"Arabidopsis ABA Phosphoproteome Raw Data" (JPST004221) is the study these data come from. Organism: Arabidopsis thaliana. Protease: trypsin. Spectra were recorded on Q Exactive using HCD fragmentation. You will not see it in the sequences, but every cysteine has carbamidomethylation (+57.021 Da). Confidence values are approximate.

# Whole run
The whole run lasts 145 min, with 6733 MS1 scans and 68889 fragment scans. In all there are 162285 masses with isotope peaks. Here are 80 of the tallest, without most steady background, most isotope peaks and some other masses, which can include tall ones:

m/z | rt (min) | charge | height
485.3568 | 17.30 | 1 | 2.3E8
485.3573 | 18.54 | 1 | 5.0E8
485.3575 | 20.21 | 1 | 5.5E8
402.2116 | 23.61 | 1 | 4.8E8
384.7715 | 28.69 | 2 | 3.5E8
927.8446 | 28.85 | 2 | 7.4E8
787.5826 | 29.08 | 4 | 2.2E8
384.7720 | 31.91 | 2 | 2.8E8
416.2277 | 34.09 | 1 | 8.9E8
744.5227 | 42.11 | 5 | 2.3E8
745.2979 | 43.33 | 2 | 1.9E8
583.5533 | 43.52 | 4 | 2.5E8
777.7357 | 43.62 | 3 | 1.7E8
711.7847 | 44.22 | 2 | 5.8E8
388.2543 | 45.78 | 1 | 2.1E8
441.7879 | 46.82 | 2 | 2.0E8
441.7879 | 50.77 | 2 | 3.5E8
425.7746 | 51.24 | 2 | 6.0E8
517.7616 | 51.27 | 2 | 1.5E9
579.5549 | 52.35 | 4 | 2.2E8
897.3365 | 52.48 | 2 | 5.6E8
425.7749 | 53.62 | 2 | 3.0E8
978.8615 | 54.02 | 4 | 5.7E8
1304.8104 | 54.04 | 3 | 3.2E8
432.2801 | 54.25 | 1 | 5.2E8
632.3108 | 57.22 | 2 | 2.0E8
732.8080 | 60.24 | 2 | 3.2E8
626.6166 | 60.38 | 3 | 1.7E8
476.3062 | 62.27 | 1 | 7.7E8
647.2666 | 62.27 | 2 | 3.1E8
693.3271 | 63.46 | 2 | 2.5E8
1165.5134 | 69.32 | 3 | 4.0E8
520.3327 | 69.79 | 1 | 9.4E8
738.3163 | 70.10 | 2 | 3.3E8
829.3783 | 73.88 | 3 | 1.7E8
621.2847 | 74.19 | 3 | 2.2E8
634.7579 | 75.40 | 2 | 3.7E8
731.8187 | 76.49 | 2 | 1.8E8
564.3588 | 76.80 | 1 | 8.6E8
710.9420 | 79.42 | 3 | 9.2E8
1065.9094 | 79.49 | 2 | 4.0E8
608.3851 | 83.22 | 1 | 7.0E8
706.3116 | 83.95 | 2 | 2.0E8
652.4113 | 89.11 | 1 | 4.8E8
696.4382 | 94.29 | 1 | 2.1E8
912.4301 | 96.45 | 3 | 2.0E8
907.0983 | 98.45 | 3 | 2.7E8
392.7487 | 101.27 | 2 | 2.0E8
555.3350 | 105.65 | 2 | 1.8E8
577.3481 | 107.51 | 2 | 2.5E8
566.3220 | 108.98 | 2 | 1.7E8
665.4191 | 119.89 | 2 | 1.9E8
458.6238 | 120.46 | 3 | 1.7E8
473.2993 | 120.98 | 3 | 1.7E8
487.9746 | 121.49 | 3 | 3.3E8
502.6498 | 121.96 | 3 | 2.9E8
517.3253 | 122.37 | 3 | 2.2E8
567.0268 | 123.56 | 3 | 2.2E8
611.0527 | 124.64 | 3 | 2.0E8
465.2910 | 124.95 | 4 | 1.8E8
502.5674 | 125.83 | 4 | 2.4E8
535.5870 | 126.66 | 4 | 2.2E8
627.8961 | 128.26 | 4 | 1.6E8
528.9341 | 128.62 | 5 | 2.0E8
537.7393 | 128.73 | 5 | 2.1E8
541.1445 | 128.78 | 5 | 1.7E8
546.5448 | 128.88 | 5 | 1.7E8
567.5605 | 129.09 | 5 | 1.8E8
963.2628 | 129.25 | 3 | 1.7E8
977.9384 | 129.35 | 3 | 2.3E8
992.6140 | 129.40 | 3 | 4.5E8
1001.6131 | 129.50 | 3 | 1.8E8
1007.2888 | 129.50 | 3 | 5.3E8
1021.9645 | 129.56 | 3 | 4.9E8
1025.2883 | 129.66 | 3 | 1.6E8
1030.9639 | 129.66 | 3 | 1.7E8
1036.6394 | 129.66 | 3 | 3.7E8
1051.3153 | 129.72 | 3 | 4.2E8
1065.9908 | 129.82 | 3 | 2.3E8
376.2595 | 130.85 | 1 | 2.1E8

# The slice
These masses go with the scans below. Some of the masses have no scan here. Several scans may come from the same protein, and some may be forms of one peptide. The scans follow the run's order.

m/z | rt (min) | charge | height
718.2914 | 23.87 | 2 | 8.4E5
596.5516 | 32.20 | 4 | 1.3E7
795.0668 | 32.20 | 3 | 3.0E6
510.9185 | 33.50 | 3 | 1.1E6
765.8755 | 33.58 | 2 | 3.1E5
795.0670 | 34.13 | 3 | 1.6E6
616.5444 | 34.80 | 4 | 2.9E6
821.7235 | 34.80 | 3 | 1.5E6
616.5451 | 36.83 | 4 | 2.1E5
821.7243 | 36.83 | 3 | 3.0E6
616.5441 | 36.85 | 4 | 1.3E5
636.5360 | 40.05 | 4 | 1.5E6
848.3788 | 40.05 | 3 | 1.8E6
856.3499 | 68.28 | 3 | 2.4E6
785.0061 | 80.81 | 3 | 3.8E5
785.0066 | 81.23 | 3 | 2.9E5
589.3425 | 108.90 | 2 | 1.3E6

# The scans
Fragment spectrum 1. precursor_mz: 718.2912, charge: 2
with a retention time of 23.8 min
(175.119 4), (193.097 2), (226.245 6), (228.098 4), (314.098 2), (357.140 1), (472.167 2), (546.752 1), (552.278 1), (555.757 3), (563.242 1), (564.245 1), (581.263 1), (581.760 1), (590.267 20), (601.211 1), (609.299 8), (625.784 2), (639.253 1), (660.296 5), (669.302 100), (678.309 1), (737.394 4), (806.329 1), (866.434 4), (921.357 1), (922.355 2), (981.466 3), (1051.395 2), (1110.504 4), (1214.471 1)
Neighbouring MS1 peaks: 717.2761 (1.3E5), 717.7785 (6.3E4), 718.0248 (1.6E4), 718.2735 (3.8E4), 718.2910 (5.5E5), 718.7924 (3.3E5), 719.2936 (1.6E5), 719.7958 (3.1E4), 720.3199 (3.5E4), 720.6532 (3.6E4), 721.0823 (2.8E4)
Putative peptide: SAS[Phospho]EDEKGTFER
Assignment confidence: high, 99%
Fragment ions: 669.302 precursor-H3PO4++, 590.267 y10-H3PO4++, 609.299 y5, 228.098 b3-H3PO4, 1110.504 y9, 866.434 y7, 175.119 y1, 737.394 y6, 555.757 y9++, 981.466 y8, 625.784 y11-H3PO4++, 472.167 b5-H3PO4, 601.211 b6-H3PO4, 639.253 y10++, 357.140 b4-H3PO4, 546.752 y9-H2O++, 552.278 y4

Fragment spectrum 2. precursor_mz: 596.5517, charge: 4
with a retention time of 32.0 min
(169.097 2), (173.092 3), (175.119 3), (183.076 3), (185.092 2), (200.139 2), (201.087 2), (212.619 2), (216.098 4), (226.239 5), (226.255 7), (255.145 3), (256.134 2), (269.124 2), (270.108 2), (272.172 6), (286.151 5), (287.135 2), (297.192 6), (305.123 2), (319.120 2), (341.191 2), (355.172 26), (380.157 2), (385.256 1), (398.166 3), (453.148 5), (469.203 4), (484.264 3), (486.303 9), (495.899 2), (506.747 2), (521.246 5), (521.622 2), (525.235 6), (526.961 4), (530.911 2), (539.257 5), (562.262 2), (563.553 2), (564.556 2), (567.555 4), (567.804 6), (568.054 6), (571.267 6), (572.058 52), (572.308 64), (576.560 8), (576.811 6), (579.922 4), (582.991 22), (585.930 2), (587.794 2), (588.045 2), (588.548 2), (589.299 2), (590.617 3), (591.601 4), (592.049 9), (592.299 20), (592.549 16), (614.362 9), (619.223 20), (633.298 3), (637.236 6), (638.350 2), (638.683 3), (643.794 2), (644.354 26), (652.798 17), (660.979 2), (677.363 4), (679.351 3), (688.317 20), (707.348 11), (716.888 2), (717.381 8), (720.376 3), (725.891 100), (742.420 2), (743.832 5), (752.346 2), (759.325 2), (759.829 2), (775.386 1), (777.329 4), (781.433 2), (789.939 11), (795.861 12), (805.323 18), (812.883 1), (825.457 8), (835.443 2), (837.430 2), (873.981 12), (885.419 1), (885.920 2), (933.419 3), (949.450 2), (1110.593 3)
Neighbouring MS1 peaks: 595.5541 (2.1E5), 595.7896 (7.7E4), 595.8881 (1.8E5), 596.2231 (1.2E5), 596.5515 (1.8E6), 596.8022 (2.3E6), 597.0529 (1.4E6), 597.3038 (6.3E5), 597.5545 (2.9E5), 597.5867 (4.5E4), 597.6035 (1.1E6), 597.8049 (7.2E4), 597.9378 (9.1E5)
Putative peptide: RES[Phospho]PSPAKPSRPSPSQQTIPR
Assignment confidence: high, 99%
Fragment ions: 725.891 y13++, 572.308 precursor-H3PO4++++ iso1, 572.058 precursor-H3PO4++++, 644.354 y18+++, 355.172 b3-H3PO4, 582.991 y16+++, 619.223 b5-H2O, 592.299 precursor-NH3++++, 805.323 b7, 592.549 precursor-NH3++++ iso1, 873.981 y16++, 789.939 y14++, 707.348 b7-H3PO4, 592.049 precursor-H2O++++, 486.303 y4, 614.362 y5, 717.381 y13-NH3++, 825.457 y15++, 272.172 y2, 297.192 PAK internal, 637.236 b5, 286.151 b2, 539.257 b5-H3PO4, 453.148 b3, 526.961 y14+++, 677.363 y12++, 777.329 a7, 216.098 SQ internal, 255.145 y2-NH3, 175.119 y1, 484.264 y13+++, 590.617 b16+++, 633.298 b17+++, 933.419 b8, 1110.593 y10, 742.420 y6, 716.888 y13-H2O++, 885.920 b16++ iso1, 169.097 PA internal, 200.139 AK internal, 835.443 b8-H3PO4, 185.092 PS internal, 341.191 PSR internal, 269.124 b2-NH3, 319.120 b5++, 781.433 y14-NH3++, 949.450 b17++, 385.256 y3, 885.419 b16++, 812.883 b15-NH3++

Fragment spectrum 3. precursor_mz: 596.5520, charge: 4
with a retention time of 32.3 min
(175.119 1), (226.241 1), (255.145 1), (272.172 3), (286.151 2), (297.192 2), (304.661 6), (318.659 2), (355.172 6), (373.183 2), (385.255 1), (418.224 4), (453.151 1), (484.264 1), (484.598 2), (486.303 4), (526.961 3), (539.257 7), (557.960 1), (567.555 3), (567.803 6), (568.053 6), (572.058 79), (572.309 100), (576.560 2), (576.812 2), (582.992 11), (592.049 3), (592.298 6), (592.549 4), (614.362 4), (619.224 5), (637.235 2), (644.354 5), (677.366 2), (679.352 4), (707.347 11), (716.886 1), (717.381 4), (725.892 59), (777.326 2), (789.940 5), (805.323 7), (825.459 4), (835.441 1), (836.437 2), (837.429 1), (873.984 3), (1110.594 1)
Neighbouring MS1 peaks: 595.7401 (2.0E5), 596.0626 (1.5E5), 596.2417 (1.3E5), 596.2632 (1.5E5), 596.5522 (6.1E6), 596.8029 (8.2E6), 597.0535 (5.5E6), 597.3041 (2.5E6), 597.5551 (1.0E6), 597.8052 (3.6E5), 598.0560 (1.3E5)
The same precursor as scan 2 and at about the same time. The peaks in common include scan 2's y13++, y13+++, y14++, y14+++, y15++, y16++, y16+++ and y18+++.
Putative peptide: RES[Phospho]PSPAKPSRPSPSQQTIPR
Assignment confidence: fairly high, 85%
Alternative assignments: RESPS[Phospho]PAKPSRPSPSQQTIPR (very low, 15%)
Too few site-determining ions to place the modification firmly.
Fragment ions (best match): 572.309 precursor-H3PO4++++ iso1, 572.058 precursor-H3PO4++++, 725.892 y13++, 707.347 b7-H3PO4, 582.992 y16+++, 805.323 b7, 539.257 b5-H3PO4, 592.298 precursor-NH3++++, 355.172 b3-H3PO4, 789.940 y14++, 619.224 b5-H2O, 644.354 y18+++, 592.549 precursor-NH3++++ iso1, 717.381 y13-NH3++, 486.303 y4, 614.362 y5, 418.224 b8-H3PO4++, 825.459 y15++, 592.049 precursor-H2O++++, 873.984 y16++, 526.961 y14+++, 272.172 y2, 637.235 b5, 286.151 b2, 318.659 b6-H3PO4++, 677.366 y12++, 297.192 PAK internal, 836.437 b16-H3PO4++, 484.598 y13+++ iso1, 777.326 a7, 716.886 y13-H2O++, 255.145 y2-NH3, 835.441 b8-H3PO4, 484.264 y13+++, 385.255 y3, 1110.594 y10, 453.151 b3, 175.119 y1

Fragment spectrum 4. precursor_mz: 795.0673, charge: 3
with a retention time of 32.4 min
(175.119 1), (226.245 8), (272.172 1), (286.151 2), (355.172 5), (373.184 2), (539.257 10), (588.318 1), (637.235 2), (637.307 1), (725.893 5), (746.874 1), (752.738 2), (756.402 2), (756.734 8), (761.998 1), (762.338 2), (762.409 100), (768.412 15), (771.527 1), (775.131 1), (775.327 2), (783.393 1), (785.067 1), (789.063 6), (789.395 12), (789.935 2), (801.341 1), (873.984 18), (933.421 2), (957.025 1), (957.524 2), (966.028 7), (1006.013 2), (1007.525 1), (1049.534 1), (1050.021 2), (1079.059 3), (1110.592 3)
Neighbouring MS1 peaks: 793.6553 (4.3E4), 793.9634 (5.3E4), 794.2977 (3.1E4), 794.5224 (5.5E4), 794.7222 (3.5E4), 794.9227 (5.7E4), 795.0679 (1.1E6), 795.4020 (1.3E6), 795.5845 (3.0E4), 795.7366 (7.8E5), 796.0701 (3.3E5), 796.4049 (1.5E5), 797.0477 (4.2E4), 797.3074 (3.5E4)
Same neutral mass as scan 3, in a different charge state and at about the same time. A modification may sit on another residue here, which would move the fragments between the two sites. The peaks in common include that scan's b2, b5, y1, y2, y10, y13++, y14++ and y16++.
Putative peptide: RESPS[Phospho]PAKPSRPSPSQQTIPR
Assignment confidence: medium, 80%
Alternative assignments: RES[Phospho]PSPAKPSRPSPSQQTIPR (very low, 10%)
Too few site-determining ions to place the modification firmly.
Fragment ions (best match): 762.409 precursor-H3PO4+++, 873.984 y16++, 789.395 precursor-NH3+++, 539.257 b5-H3PO4, 789.063 precursor-H2O+++, 355.172 b3-H2O, 725.893 y13++, 1110.592 y10, 789.935 y14++, 373.184 b3, 286.151 b2, 957.524 y18-H3PO4++ iso1, 637.235 b5, 933.421 b8, 1006.013 y18++, 588.318 b11-H3PO4++, 272.172 y2, 637.307 b11++, 1007.525 b19-H3PO4++, 957.025 y18-H3PO4++, 1049.534 y19++, 175.119 y1

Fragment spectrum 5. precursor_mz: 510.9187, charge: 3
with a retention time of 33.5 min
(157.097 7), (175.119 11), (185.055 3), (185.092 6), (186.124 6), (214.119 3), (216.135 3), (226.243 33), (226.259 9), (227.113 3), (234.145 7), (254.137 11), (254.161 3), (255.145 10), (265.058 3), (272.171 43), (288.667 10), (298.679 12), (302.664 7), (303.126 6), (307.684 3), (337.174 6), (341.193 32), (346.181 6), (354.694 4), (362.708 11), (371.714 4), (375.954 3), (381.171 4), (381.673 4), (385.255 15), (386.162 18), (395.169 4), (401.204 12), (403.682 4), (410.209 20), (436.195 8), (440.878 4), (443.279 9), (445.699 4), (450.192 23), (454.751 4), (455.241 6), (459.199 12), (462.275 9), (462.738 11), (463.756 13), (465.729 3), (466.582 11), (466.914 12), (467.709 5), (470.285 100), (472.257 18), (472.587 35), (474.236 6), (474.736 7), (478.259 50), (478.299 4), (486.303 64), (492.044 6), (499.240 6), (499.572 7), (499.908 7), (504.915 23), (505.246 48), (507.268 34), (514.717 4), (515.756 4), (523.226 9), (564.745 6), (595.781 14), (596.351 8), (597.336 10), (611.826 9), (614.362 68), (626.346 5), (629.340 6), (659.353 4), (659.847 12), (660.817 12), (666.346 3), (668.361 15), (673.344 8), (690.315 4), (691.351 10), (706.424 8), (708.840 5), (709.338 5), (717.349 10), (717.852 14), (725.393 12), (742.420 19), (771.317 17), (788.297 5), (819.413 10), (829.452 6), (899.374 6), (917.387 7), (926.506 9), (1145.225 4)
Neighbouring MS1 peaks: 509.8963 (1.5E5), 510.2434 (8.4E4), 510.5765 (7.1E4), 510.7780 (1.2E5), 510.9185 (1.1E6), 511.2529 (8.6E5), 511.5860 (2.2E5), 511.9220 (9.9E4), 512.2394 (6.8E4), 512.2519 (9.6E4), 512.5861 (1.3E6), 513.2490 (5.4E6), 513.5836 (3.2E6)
Relative to scan 2, this peptide measures about 852.44 Da lighter. Recurring here: that scan's y1, y2, y3, y4, y5 and y6. Shifted by that mass, divided by the ion's charge: scan 2's b16++ to 459.199 (b8++ here), b17++ to 523.226 (b9++ here).
Putative peptide: PSRPS[Phospho]PSQQTIPR
Assignment confidence: high, 99%
Fragment ions: 614.362 y5, 486.303 y4, 478.259 precursor-H3PO4+++, 505.246 precursor-NH3+++, 272.171 y2, 507.268 b5-H3PO4, 341.193 b3, 450.192 b8-H2O++, 504.915 precursor-H2O+++, 410.209 b8-H3PO4++, 742.420 y6, 386.162 b7-H2O++, 771.317 b7-H2O, 385.255 y3, 668.361 y12-H3PO4++, 595.781 y10++, 717.852 y12++ iso1, 463.756 y8++, 298.679 y5-H2O++, 725.393 y6-NH3, 459.199 b8++, 362.708 y6-H2O++, 254.137 b5-H3PO4++, 175.119 y1, 691.351 b7-H3PO4, 255.145 y2-NH3, 597.336 y5-NH3, 717.349 y12++, 819.413 b8-H3PO4, 926.506 y8, 523.226 b9++, 596.351 y5-H2O, 917.387 b8, 302.664 b6-H3PO4++, 157.097 a2, 474.736 b9-H3PO4++ iso1, 474.236 b9-H3PO4++, 303.126 b5++, 564.745 b10-H2O++, 346.181 b7-H3PO4++, 899.374 b8-H2O, 829.452 y7, 455.241 y8-NH3++, 185.092 b2, 709.338 y12-NH3++ iso1, 708.840 y12-NH3++, 371.714 y6++, 395.169 b7++, 514.717 b9-NH3++, 454.751 y8-H2O++, 265.058 PS[Phospho] internal, 307.684 y5++, 254.161 y2-H2O

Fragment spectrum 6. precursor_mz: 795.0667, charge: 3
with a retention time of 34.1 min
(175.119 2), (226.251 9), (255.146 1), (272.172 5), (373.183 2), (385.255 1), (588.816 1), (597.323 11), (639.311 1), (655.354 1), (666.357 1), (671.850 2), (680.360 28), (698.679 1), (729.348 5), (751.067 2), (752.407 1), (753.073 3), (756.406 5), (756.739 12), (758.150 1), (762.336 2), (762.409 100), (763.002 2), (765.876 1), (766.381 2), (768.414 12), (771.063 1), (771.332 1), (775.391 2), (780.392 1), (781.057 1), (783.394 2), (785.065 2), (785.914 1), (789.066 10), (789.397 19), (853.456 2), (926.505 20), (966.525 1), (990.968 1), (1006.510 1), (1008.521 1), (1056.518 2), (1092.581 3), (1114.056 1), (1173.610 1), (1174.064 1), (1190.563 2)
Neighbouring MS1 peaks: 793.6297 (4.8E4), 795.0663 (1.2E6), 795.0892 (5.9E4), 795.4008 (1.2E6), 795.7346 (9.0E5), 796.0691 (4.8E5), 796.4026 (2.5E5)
Same neutral mass as scan 2, at another charge, but 2 min later. A modification may sit on another residue here, which would move the fragments between the two sites. Shared peaks include scan 2's y1, y2 and y3.
Putative peptide: RESPSPAKPSRPS[Phospho]PSQQTIPR
Assignment confidence: fairly high, 90%
Fragment ions: 762.409 precursor-H3PO4+++, 680.360 b13-H3PO4++, 926.505 y8, 789.397 precursor-NH3+++, 597.323 b11++, 789.066 precursor-H2O+++, 729.348 b13++, 272.172 y2, 1092.581 y10-H3PO4, 1056.518 b19++, 1190.563 y10, 766.381 y13++ iso1, 853.456 b8, 373.183 b3, 175.119 y1, 255.146 y2-NH3, 765.876 y13++, 990.968 b18-H2O++, 1114.056 y20++, 588.816 b11-NH3++, 385.255 y3

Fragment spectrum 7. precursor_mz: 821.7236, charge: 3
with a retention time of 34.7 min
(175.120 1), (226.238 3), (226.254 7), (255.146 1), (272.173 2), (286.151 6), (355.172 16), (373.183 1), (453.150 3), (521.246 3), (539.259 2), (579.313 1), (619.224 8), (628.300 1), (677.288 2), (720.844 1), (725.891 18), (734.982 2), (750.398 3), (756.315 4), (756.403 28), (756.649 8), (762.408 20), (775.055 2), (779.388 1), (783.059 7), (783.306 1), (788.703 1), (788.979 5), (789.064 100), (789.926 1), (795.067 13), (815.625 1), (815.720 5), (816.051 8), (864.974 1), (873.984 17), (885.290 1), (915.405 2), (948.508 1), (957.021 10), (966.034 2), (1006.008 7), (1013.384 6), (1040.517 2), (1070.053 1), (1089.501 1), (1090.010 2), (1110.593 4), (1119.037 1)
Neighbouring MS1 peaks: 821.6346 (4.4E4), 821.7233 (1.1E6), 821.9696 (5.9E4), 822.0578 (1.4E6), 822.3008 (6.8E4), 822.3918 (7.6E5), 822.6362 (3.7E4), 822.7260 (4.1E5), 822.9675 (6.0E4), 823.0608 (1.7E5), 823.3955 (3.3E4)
Against scan 3, this peptide measures about 79.97 Da heavier. The peaks in common include scan 3's b2, b3, y1, y2, y10, y13++ and y16++. Shifted by that mass: scan 3's b7 to 885.290.
Putative peptide: RES[Phospho]PS[Phospho]PAKPSRPSPSQQTIPR
Assignment confidence: fairly high, 90%
Fragment ions: 789.064 precursor-H3PO4+++, 725.891 y13++, 873.984 y16++, 355.172 b3-H3PO4, 957.021 y18-H3PO4++, 619.224 b5-H3PO4, 816.051 precursor-NH3+++, 1006.008 y18++, 286.151 b2, 1013.384 b8, 815.720 precursor-H2O+++, 1110.593 y10, 453.150 b3, 677.288 b11++, 915.405 b8-H3PO4, 1040.517 y19-H3PO4++, 272.173 y2, 1090.010 y19++ iso1, 864.974 y16-H2O++, 175.120 y1, 255.146 y2-NH3, 885.290 b7, 628.300 b11-H3PO4++, 1089.501 y19++

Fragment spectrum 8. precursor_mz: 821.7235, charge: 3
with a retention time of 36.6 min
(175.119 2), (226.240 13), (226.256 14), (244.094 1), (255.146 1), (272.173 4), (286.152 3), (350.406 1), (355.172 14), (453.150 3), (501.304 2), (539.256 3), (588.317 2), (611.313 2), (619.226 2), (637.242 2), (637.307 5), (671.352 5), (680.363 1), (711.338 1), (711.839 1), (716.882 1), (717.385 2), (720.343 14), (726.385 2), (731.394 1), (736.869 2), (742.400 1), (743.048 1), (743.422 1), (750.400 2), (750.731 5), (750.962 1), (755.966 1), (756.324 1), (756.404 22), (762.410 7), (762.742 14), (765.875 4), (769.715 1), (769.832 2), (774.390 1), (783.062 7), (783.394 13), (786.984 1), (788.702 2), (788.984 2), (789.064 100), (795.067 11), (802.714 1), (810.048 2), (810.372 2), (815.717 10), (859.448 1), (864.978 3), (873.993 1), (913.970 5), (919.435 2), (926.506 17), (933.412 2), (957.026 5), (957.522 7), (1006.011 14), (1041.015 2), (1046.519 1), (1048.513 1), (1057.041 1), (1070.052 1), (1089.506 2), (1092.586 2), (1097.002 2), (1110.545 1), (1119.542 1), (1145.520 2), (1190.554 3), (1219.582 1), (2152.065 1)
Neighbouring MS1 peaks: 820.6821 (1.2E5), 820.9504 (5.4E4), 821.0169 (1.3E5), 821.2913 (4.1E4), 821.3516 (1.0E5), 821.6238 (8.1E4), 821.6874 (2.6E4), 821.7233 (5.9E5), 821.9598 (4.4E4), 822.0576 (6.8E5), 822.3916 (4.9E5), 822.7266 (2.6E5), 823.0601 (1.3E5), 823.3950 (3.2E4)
Same precursor as scan 7, but 2 min later. A modification may sit on another residue here, which would move the fragments between the two sites. The peaks in common include that scan's b2, b3, y1, y2, y18++ and y19++.
Putative peptide: RES[Phospho]PSPAKPSRPS[Phospho]PSQQTIPR
Assignment confidence: fairly high, 90%
Fragment ions: 789.064 precursor-H3PO4+++, 926.506 y8, 355.172 b3-H3PO4, 720.343 b13-H3PO4++, 1006.011 y18++, 815.717 precursor-H2O+++, 957.522 y18-H3PO4++ iso1, 957.026 y18-H3PO4++, 913.970 y16++, 637.307 b11++, 272.173 y2, 765.875 y13++, 453.150 b3, 539.256 b5-H3PO4, 864.978 y16-H3PO4++, 286.152 b2, 1190.554 y10, 588.317 b11-H3PO4++, 933.412 b8, 175.119 y1, 717.385 y13-H3PO4++ iso1, 1145.520 y20-NH3++, 619.226 b5-H2O, 1092.586 y10-H3PO4, 1089.506 y19++, 716.882 y13-H3PO4++, 255.146 y2-NH3

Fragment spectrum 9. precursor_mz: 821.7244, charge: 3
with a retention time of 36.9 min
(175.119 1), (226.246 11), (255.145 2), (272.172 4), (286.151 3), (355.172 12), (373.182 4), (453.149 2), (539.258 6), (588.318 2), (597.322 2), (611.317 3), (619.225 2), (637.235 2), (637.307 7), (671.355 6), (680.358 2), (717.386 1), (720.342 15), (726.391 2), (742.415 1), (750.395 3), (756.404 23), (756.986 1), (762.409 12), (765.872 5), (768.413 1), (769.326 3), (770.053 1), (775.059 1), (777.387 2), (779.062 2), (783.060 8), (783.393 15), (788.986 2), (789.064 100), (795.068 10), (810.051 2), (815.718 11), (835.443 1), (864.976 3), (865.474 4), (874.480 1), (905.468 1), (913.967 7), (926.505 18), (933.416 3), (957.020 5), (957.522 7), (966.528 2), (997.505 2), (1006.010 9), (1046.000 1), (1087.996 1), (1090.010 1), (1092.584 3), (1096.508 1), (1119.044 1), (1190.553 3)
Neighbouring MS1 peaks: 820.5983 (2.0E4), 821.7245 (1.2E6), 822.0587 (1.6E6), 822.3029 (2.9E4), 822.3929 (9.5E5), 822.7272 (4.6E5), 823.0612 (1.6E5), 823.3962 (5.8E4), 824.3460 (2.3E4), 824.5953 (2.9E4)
The same precursor as scan 7, but 2 min later. A modification may sit on another residue here, which would move the fragments between the two sites. Recurring here: scan 7's b2, b3, y1, y2 and y18++.
Putative peptide: RES[Phospho]PSPAKPSRPS[Phospho]PSQQTIPR
Assignment confidence: fairly high, 90%
Fragment ions: 789.064 precursor-H3PO4+++, 926.505 y8, 720.342 b13-H3PO4++, 355.172 b3-H3PO4, 815.718 precursor-H2O+++, 1006.010 y18++, 957.522 y18-H3PO4++ iso1, 913.967 y16++, 637.307 b11++, 539.258 b5-H3PO4, 957.020 y18-H3PO4++, 765.872 y13++, 272.172 y2, 865.474 y16-H3PO4++ iso1, 286.151 b2, 1190.553 y10, 864.976 y16-H3PO4++, 1092.584 y10-H3PO4, 769.326 b13++, 933.416 b8, 588.318 b11-H3PO4++, 619.225 b5-H2O, 997.505 y18-NH3++, 453.149 b3, 637.235 b5, 255.145 y2-NH3, 175.119 y1, 1096.508 b19++, 1087.996 b19-NH3++, 835.443 b8-H3PO4, 742.415 y6

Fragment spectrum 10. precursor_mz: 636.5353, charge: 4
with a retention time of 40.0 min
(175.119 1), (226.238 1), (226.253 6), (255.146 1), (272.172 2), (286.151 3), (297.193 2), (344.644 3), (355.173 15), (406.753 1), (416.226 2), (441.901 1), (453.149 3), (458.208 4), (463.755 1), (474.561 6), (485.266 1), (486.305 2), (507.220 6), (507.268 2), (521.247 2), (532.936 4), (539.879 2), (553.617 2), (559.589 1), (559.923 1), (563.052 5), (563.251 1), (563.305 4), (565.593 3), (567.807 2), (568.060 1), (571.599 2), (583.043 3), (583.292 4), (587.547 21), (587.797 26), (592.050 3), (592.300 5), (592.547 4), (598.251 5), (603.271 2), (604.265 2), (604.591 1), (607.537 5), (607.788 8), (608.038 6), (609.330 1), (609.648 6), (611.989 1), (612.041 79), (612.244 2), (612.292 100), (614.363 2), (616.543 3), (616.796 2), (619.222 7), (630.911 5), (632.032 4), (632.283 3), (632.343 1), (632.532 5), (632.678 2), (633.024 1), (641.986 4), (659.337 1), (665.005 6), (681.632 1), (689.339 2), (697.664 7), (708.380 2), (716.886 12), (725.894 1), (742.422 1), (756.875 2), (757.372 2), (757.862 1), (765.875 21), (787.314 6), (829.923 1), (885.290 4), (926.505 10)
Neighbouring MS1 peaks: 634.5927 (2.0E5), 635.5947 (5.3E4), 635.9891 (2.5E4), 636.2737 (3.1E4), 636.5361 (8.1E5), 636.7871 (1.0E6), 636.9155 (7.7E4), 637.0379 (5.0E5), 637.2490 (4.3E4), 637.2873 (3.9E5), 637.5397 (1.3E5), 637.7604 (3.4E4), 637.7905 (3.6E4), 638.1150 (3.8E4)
Relative to scan 9, this peptide measures about 79.96 Da heavier. The peaks in common include scan 9's b2, b3, y1, y2, y6, y8 and y13++.
Putative peptide: RES[Phospho]PS[Phospho]PAKPSRPS[Phospho]PSQQTIPR
Assignment confidence: medium, 75%
Alternative assignments: RES[Phospho]PS[Phospho]PAKPS[Phospho]RPSPSQQTIPR (very low, 25%)
Too few site-determining ions to place the modification firmly.
Fragment ions (best match): 612.292 precursor-H3PO4++++ iso1, 612.041 precursor-H3PO4++++, 765.875 y13++, 355.173 b3-H3PO4, 716.886 y13-H3PO4++, 926.505 y8, 697.664 y18+++, 619.222 b5-H3PO4, 609.648 y16+++, 787.314 b7-H3PO4, 632.532 precursor-NH3++++ iso1, 632.032 precursor-H2O++++, 458.208 b8-H3PO4++, 885.290 b7, 632.283 precursor-NH3++++, 453.149 b3, 286.151 b2, 486.305 y4, 539.879 b13+++, 757.372 y13-H2O++ iso1, 272.172 y2, 756.875 y13-H2O++, 614.363 y5, 297.193 PAK internal, 553.617 y14+++, 255.146 y2-NH3, 463.755 y8++, 829.923 y14++, 175.119 y1, 742.422 y6

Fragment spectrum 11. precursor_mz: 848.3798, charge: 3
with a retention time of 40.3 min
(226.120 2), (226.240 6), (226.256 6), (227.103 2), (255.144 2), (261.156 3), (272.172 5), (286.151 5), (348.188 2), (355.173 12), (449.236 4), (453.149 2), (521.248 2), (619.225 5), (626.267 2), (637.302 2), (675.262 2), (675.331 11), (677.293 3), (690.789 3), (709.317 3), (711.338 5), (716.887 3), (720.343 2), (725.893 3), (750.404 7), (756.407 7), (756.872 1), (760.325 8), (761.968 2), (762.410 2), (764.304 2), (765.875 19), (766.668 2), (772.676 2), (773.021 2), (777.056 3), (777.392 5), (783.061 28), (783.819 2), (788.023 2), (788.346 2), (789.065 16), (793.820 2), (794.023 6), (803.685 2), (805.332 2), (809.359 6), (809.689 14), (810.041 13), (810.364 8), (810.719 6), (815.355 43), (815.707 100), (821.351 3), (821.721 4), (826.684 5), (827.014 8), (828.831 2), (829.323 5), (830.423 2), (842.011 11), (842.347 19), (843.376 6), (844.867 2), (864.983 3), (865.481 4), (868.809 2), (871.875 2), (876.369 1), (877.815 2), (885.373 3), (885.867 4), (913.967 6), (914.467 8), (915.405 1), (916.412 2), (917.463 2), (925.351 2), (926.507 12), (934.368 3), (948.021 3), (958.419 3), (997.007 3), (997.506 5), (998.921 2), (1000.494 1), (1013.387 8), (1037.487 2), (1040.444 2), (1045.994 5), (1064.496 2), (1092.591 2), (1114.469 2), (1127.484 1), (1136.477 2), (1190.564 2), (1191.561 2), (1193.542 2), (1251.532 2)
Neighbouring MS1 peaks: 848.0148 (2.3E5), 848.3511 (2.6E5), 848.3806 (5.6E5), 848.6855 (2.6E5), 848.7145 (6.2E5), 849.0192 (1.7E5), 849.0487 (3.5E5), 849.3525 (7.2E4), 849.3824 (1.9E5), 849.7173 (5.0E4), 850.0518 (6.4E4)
Against scan 9, this peptide measures about 79.97 Da heavier. The peaks in common include that scan's b2, b3, y2, y8, y10, y13++ and y16++. Moved by the same mass, divided by the ion's charge: that scan's b8 to 1013.387, b11++ to 677.293, b19++ to 1136.477, y18++ to 1045.994.
Putative peptide: RES[Phospho]PS[Phospho]PAKPSRPS[Phospho]PSQQTIPR
Assignment confidence: fairly high, 90%
Fragment ions: 765.875 y13++, 926.507 y8, 355.173 b3-H3PO4, 914.467 y16++ iso1, 760.325 b13-H3PO4++, 1013.387 b8, 913.967 y16++, 619.225 b5-H3PO4, 1045.994 y18++, 286.151 b2, 272.172 y2, 997.506 y18-H3PO4++ iso1, 865.481 y16-H3PO4++ iso1, 677.293 b11++, 864.983 y16-H3PO4++, 716.887 y13-H3PO4++, 997.007 y18-H3PO4++, 453.149 b3, 1191.561 y10 iso1, 1190.564 y10, 255.144 y2-NH3, 1136.477 b19++, 1037.487 y18-NH3++, 756.872 y13-H2O++, 915.405 b8-H3PO4, 1127.484 b19-H2O++

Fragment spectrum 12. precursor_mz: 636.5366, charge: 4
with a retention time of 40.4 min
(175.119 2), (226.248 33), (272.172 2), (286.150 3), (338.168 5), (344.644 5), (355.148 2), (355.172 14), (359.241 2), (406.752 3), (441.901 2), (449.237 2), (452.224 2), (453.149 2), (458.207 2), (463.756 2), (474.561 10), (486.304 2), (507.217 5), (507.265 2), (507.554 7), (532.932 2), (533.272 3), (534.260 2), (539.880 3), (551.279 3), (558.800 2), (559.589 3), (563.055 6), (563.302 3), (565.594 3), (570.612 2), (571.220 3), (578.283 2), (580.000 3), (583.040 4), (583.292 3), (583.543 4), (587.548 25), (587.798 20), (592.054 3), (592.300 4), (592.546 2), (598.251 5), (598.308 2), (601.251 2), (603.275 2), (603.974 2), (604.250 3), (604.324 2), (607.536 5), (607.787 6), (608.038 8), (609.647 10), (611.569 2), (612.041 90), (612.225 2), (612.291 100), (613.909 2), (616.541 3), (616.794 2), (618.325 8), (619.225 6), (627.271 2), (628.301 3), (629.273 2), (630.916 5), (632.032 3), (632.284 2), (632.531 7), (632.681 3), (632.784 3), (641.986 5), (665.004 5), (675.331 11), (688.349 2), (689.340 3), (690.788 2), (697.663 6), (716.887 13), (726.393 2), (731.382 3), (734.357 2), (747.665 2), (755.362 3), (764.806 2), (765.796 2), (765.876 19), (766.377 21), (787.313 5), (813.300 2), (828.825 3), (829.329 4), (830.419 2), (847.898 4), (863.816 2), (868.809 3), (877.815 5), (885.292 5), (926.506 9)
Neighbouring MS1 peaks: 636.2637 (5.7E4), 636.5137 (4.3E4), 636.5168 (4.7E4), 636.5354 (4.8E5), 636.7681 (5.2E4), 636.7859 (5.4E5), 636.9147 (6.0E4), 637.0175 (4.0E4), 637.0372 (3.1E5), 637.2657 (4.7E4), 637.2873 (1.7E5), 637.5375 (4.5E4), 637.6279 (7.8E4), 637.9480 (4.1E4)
Same neutral mass as scan 11, at another charge and at about the same time. Shared peaks include that scan's b2, b3, y2, y8 and y13++.
Putative peptide: RES[Phospho]PS[Phospho]PAKPSRPS[Phospho]PSQQTIPR
Assignment confidence: fairly high, 85%
Alternative assignments: RES[Phospho]PS[Phospho]PAKPS[Phospho]RPSPSQQTIPR (very low, 10%)
Too few site-determining ions to place the modification firmly.
Fragment ions (best match): 612.291 precursor-H3PO4++++ iso1, 612.041 precursor-H3PO4++++, 766.377 y13++ iso1, 765.876 y13++, 355.172 b3-H3PO4, 716.887 y13-H3PO4++, 609.647 y16+++, 926.506 y8, 632.531 precursor-NH3++++ iso1, 619.225 b5-H3PO4, 697.663 y18+++, 787.313 b7-H3PO4, 885.292 b7, 632.032 precursor-H2O++++, 286.150 b2, 632.784 precursor-NH3++++ iso2, 628.301 b11-H3PO4++, 539.880 b13+++, 272.172 y2, 463.756 y8++, 632.284 precursor-NH3++++, 453.149 b3, 175.119 y1, 486.304 y4, 452.224 b4-H3PO4, 458.207 b8-H3PO4++

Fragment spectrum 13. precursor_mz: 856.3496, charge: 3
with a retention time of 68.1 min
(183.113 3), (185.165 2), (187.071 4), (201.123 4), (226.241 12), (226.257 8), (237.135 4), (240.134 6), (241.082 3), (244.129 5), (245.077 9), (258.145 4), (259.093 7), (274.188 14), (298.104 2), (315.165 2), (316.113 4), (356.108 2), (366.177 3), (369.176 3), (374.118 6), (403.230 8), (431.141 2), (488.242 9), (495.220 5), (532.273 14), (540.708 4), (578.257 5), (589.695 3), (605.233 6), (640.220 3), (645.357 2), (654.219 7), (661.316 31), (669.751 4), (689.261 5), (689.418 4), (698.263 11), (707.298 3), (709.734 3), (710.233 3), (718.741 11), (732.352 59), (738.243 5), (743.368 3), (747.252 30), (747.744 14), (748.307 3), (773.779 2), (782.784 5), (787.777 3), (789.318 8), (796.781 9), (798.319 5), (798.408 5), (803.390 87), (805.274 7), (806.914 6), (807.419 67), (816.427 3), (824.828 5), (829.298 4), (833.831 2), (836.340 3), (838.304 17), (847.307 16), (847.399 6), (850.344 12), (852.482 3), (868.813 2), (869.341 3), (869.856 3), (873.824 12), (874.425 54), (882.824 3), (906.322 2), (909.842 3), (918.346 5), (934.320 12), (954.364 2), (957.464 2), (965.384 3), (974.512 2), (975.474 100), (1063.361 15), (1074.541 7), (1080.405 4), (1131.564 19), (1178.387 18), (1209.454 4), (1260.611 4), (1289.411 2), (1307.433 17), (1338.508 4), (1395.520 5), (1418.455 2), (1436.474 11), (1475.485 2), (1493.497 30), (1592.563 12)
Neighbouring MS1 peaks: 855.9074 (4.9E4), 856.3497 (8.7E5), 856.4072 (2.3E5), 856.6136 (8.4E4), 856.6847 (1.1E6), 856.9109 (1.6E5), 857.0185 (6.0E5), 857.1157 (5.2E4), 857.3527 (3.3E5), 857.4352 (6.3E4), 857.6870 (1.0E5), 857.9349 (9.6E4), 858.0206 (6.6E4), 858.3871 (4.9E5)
Putative peptide: VHEET[Phospho]EEEDEEGVTAAAEEEVR
Assignment confidence: high, 99%
Fragment ions: 975.474 y9, 803.390 y7, 732.352 y6, 874.425 y8, 661.316 y5, 747.252 b12++, 1493.497 b12, 1131.564 y11, 1178.387 b9, 838.304 b14-H2O++, 1307.433 b10, 847.307 b14++, 1063.361 b8, 274.188 y2, 532.273 y4, 1592.563 b13, 934.320 b7, 850.344 precursor-H2O+++, 873.824 b15-H2O++, 1436.474 b11, 698.263 b12-H3PO4++, 718.741 b11++, 245.077 ED internal, 796.781 b13++, 488.242 y9++, 403.230 y3, 654.219 b10++, 1074.541 y10, 805.274 b6, 259.093 EE internal, 240.134 GVT-H2O internal, 374.118 EED internal, 605.233 b10-H3PO4++, 738.243 b12-H2O++, 244.129 TAA internal, 1395.520 b12-H3PO4, 798.319 b14-H3PO4++, 578.257 b5-H3PO4, 495.220 b4, 918.346 b16++, 187.071 EG internal, 1260.611 y12, 237.135 b2, 1338.508 b11-H3PO4, 1209.454 b10-H3PO4, 258.145 GVT internal, 540.708 b9-H3PO4++, 201.123 VT internal, 669.751 b11-H3PO4++, 316.113 EEG internal, 1080.405 b9-H3PO4, 882.824 b15++, 710.233 b11-H2O++ iso1, 965.384 b8-H3PO4, 787.777 b13-H2O++, 707.298 b6-H3PO4, 836.340 b7-H3PO4, 241.082 EE-H2O internal, 589.695 b9++, 183.113 VT-H2O internal, 709.734 b11-H2O++, 366.177 b3, 1289.411 b10-H2O, 431.141 DEEG internal, 356.108 EED-H2O internal, 906.322 a7, 957.464 y9-H2O, 315.165 TAAA internal, 1475.485 b12-H2O, 298.104 EEG-H2O internal, 1418.455 b11-H2O

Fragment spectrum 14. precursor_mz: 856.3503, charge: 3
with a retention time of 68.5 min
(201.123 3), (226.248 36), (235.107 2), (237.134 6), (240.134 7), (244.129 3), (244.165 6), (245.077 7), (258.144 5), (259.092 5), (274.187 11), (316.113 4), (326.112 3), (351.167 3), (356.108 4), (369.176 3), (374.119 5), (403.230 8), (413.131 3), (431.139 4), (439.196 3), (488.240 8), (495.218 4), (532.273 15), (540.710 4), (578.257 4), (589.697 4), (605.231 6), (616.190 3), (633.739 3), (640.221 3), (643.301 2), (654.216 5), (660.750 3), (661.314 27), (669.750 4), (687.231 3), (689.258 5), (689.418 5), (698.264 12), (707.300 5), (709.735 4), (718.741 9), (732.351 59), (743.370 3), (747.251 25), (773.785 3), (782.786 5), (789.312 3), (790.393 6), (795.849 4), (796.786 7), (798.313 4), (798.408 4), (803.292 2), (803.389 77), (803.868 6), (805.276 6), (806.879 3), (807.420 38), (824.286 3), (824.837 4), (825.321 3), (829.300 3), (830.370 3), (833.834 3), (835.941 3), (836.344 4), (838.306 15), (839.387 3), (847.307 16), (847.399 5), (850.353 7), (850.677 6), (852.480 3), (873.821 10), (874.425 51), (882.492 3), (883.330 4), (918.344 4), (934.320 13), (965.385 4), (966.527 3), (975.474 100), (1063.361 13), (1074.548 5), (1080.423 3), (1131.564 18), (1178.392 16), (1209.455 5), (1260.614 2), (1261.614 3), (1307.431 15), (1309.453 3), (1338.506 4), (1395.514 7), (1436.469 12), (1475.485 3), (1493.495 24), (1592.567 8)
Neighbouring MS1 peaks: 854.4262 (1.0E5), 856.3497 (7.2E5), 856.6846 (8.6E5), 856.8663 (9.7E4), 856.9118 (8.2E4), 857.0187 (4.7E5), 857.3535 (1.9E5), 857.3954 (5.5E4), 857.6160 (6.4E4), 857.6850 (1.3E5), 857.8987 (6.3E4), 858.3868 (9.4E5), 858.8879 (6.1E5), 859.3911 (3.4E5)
The same precursor as scan 13 and at about the same time. The peaks in common include scan 13's y6, y7, y8, y9, y9++, y10, y11 and y12.
Putative peptide: VHEET[Phospho]EEEDEEGVTAAAEEEVR
Assignment confidence: high, 99%
Fragment ions: 975.474 y9, 803.389 y7, 732.351 y6, 874.425 y8, 661.314 y5, 747.251 b12++, 1493.495 b12, 1131.564 y11, 1178.392 b9, 847.307 b14++, 838.306 b14-H2O++, 1307.431 b10, 532.273 y4, 1063.361 b8, 934.320 b7, 698.264 b12-H3PO4++, 1436.469 b11, 274.187 y2, 873.821 b15-H2O++, 718.741 b11++, 1592.567 b13, 403.230 y3, 488.240 y9++, 796.786 b13++, 1395.514 b12-H3PO4, 245.077 ED internal, 240.134 GVT-H2O internal, 237.134 b2, 850.677 precursor-NH3+++, 605.231 b10-H3PO4++, 805.276 b6, 654.216 b10++, 1074.548 y10, 258.144 GVT internal, 259.092 EE internal, 374.119 EED internal, 707.300 b6-H3PO4, 1209.455 b10-H3PO4, 1338.506 b11-H3PO4, 356.108 EED-H2O internal, 669.750 b11-H3PO4++, 316.113 EEG internal, 540.710 b9-H3PO4++, 589.697 b9++, 918.344 b16++, 965.385 b8-H3PO4, 495.218 b4, 798.313 b14-H3PO4++, 836.344 b7-H3PO4, 578.257 b5-H3PO4, 431.139 DEEG internal, 709.735 b11-H2O++, 1475.485 b12-H2O, 244.129 TAA internal, 201.123 VT internal, 1261.614 y12 iso1, 833.834 b15-H3PO4++, 643.301 y5-H2O, 1260.614 y12

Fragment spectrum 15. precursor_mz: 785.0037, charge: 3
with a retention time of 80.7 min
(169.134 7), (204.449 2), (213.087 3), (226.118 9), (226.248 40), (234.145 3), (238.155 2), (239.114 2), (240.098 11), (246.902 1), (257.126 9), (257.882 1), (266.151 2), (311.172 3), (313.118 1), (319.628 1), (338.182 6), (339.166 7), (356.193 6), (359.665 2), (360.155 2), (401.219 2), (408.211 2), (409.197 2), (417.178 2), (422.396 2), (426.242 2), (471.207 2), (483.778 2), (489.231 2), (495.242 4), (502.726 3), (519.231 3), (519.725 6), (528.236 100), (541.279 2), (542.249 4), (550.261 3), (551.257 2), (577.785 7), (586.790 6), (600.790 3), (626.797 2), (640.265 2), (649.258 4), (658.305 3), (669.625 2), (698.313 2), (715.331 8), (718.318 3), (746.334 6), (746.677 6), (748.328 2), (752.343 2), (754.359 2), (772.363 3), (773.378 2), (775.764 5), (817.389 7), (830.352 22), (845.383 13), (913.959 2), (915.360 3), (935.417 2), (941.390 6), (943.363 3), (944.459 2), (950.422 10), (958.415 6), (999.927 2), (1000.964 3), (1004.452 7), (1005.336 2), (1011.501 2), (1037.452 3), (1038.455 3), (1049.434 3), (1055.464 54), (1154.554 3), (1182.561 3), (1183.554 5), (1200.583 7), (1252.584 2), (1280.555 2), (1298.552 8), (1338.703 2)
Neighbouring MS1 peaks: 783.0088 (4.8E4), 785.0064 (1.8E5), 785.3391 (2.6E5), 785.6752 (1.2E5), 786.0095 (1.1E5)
Putative peptide: QQVPDFGYS[Phospho]PVPQN[Deamidated]GYSSSSK
Assignment confidence: fairly high, 90%
Fragment ions: 528.236 y10++, 1055.464 y10, 830.352 y8, 240.098 b2-NH3, 950.422 y18-H3PO4++, 226.118 PQ internal, 257.126 b2, 715.331 b6, 1298.552 b11, 1004.452 b9-H3PO4, 339.166 b3-NH3, 1200.583 b11-H3PO4, 338.182 b3-H2O, 356.193 b3, 519.725 y10-NH3++, 958.415 y9, 941.390 y9-NH3, 495.242 y5, 1038.455 y10-H2O iso1, 234.145 y2, 213.087 PD internal, 550.261 b5-H2O, 772.363 b7, 1037.452 y10-H2O, 658.305 y6, 519.231 y10-H2O++, 698.313 b6-NH3, 935.417 b8, 752.343 precursor-H3PO4+++, 417.178 PDFG internal, 754.359 b7-H2O, 408.211 y4, 239.114 b2-H2O, 360.155 PDF internal

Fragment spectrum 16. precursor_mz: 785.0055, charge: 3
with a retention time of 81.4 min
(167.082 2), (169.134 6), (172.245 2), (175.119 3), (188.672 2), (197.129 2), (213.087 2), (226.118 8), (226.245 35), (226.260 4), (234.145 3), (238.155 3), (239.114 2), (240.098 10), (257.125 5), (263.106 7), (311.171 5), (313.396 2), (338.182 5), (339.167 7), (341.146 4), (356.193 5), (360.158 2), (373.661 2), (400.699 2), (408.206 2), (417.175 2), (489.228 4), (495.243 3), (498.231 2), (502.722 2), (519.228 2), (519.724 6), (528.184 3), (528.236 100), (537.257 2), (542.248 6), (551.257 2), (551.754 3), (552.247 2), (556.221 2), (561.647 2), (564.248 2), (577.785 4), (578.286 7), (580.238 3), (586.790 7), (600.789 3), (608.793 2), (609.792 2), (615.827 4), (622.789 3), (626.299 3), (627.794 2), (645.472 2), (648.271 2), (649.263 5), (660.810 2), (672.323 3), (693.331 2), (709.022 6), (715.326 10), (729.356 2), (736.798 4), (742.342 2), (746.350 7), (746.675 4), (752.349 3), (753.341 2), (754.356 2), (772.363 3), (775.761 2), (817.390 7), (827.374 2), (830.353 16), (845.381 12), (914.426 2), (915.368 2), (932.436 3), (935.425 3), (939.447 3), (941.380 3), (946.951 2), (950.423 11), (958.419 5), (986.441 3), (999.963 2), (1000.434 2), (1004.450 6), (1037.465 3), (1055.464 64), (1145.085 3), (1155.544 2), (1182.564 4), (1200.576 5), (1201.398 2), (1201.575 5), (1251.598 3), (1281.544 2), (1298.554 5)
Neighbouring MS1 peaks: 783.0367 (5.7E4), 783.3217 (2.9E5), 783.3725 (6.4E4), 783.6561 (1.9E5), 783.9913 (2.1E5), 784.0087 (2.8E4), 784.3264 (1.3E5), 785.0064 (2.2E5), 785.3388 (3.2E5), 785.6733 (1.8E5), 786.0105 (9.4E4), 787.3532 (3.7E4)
The same precursor as scan 15. Recurring here: scan 15's b11, y2, y4, y5, y8, y9, y10 and y10++.
Putative peptide: QQVPDFGYS[Phospho]PVPQN[Deamidated]GYSSSSK
Assignment confidence: fairly high, 90%
Fragment ions: 528.236 y10++, 1055.464 y10, 830.353 y8, 950.423 y18-H3PO4++, 240.098 b2-NH3, 715.326 y7, 226.118 PQ internal, 339.167 b3-NH3, 169.134 VP-CO internal, 1004.450 b9-H3PO4, 519.724 y10-NH3++, 356.193 b3, 338.182 b3-H2O, 1201.575 b11-H3PO4 iso1, 958.419 y9, 257.125 b2, 1298.554 b11, 1200.576 b11-H3PO4, 341.146 PQN[Deamidated] internal, 752.349 precursor-H3PO4+++, 495.243 y5, 1251.598 y12, 1037.465 y10-H2O, 580.238 PDFGY internal, 234.145 y2, 935.425 b8, 772.363 b7, 941.380 y9-NH3, 626.299 y12++, 754.356 b7-H2O, 417.175 PDFG internal, 197.129 VP internal, 660.810 y13-H3PO4++, 519.228 y10-H2O++, 239.114 b2-H2O, 742.342 y14-H3PO4++, 408.206 y4, 213.087 PD internal, 360.158 PDF internal, 999.963 y19-H3PO4++

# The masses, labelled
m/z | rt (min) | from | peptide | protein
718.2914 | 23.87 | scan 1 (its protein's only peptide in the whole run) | SAS[Phospho]EDEKGTFER | DDT domain-containing protein (Q9FNM6) (rests on one peptide)
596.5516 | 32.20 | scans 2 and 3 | RES[Phospho]PSPAKPSRPSPSQQTIPR | MED26C
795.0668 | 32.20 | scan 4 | RESPS[Phospho]PAKPSRPSPSQQTIPR (site uncertain) | MED26C
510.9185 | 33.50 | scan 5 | PSRPS[Phospho]PSQQTIPR | MED26C
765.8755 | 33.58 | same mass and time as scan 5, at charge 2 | PSRPS[Phospho]PSQQTIPR | MED26C
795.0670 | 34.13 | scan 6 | RESPSPAKPSRPS[Phospho]PSQQTIPR | MED26C
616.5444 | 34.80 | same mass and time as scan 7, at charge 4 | RES[Phospho]PS[Phospho]PAKPSRPSPSQQTIPR | MED26C
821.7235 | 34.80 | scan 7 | RES[Phospho]PS[Phospho]PAKPSRPSPSQQTIPR | MED26C
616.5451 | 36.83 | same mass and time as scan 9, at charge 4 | RES[Phospho]PSPAKPSRPS[Phospho]PSQQTIPR | MED26C
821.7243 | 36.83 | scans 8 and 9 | RES[Phospho]PSPAKPSRPS[Phospho]PSQQTIPR | MED26C
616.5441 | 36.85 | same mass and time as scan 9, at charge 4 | RES[Phospho]PSPAKPSRPS[Phospho]PSQQTIPR | MED26C
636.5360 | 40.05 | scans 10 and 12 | RES[Phospho]PS[Phospho]PAKPSRPS[Phospho]PSQQTIPR (site uncertain) | MED26C
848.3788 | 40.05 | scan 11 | RES[Phospho]PS[Phospho]PAKPSRPS[Phospho]PSQQTIPR | MED26C
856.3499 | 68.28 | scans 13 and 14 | VHEET[Phospho]EEEDEEGVTAAAEEEVR | MED26C
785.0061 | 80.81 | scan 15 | QQVPDFGYS[Phospho]PVPQN[Deamidated]GYSSSSK | MED26C
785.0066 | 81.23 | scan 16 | QQVPDFGYS[Phospho]PVPQN[Deamidated]GYSSSSK | MED26C
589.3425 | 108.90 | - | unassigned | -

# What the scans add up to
- Scans 2, 3, 4, 5, 6, 7, 8, 9, 10, 11, 12, 13, 14, 15 and 16: 4 peptides of Probable mediator of RNA polymerase II transcription subunit 26c (MED26C, F4KFC7). These scans cover residues 80-101, 231-251 and 271-291 of its 353 residues.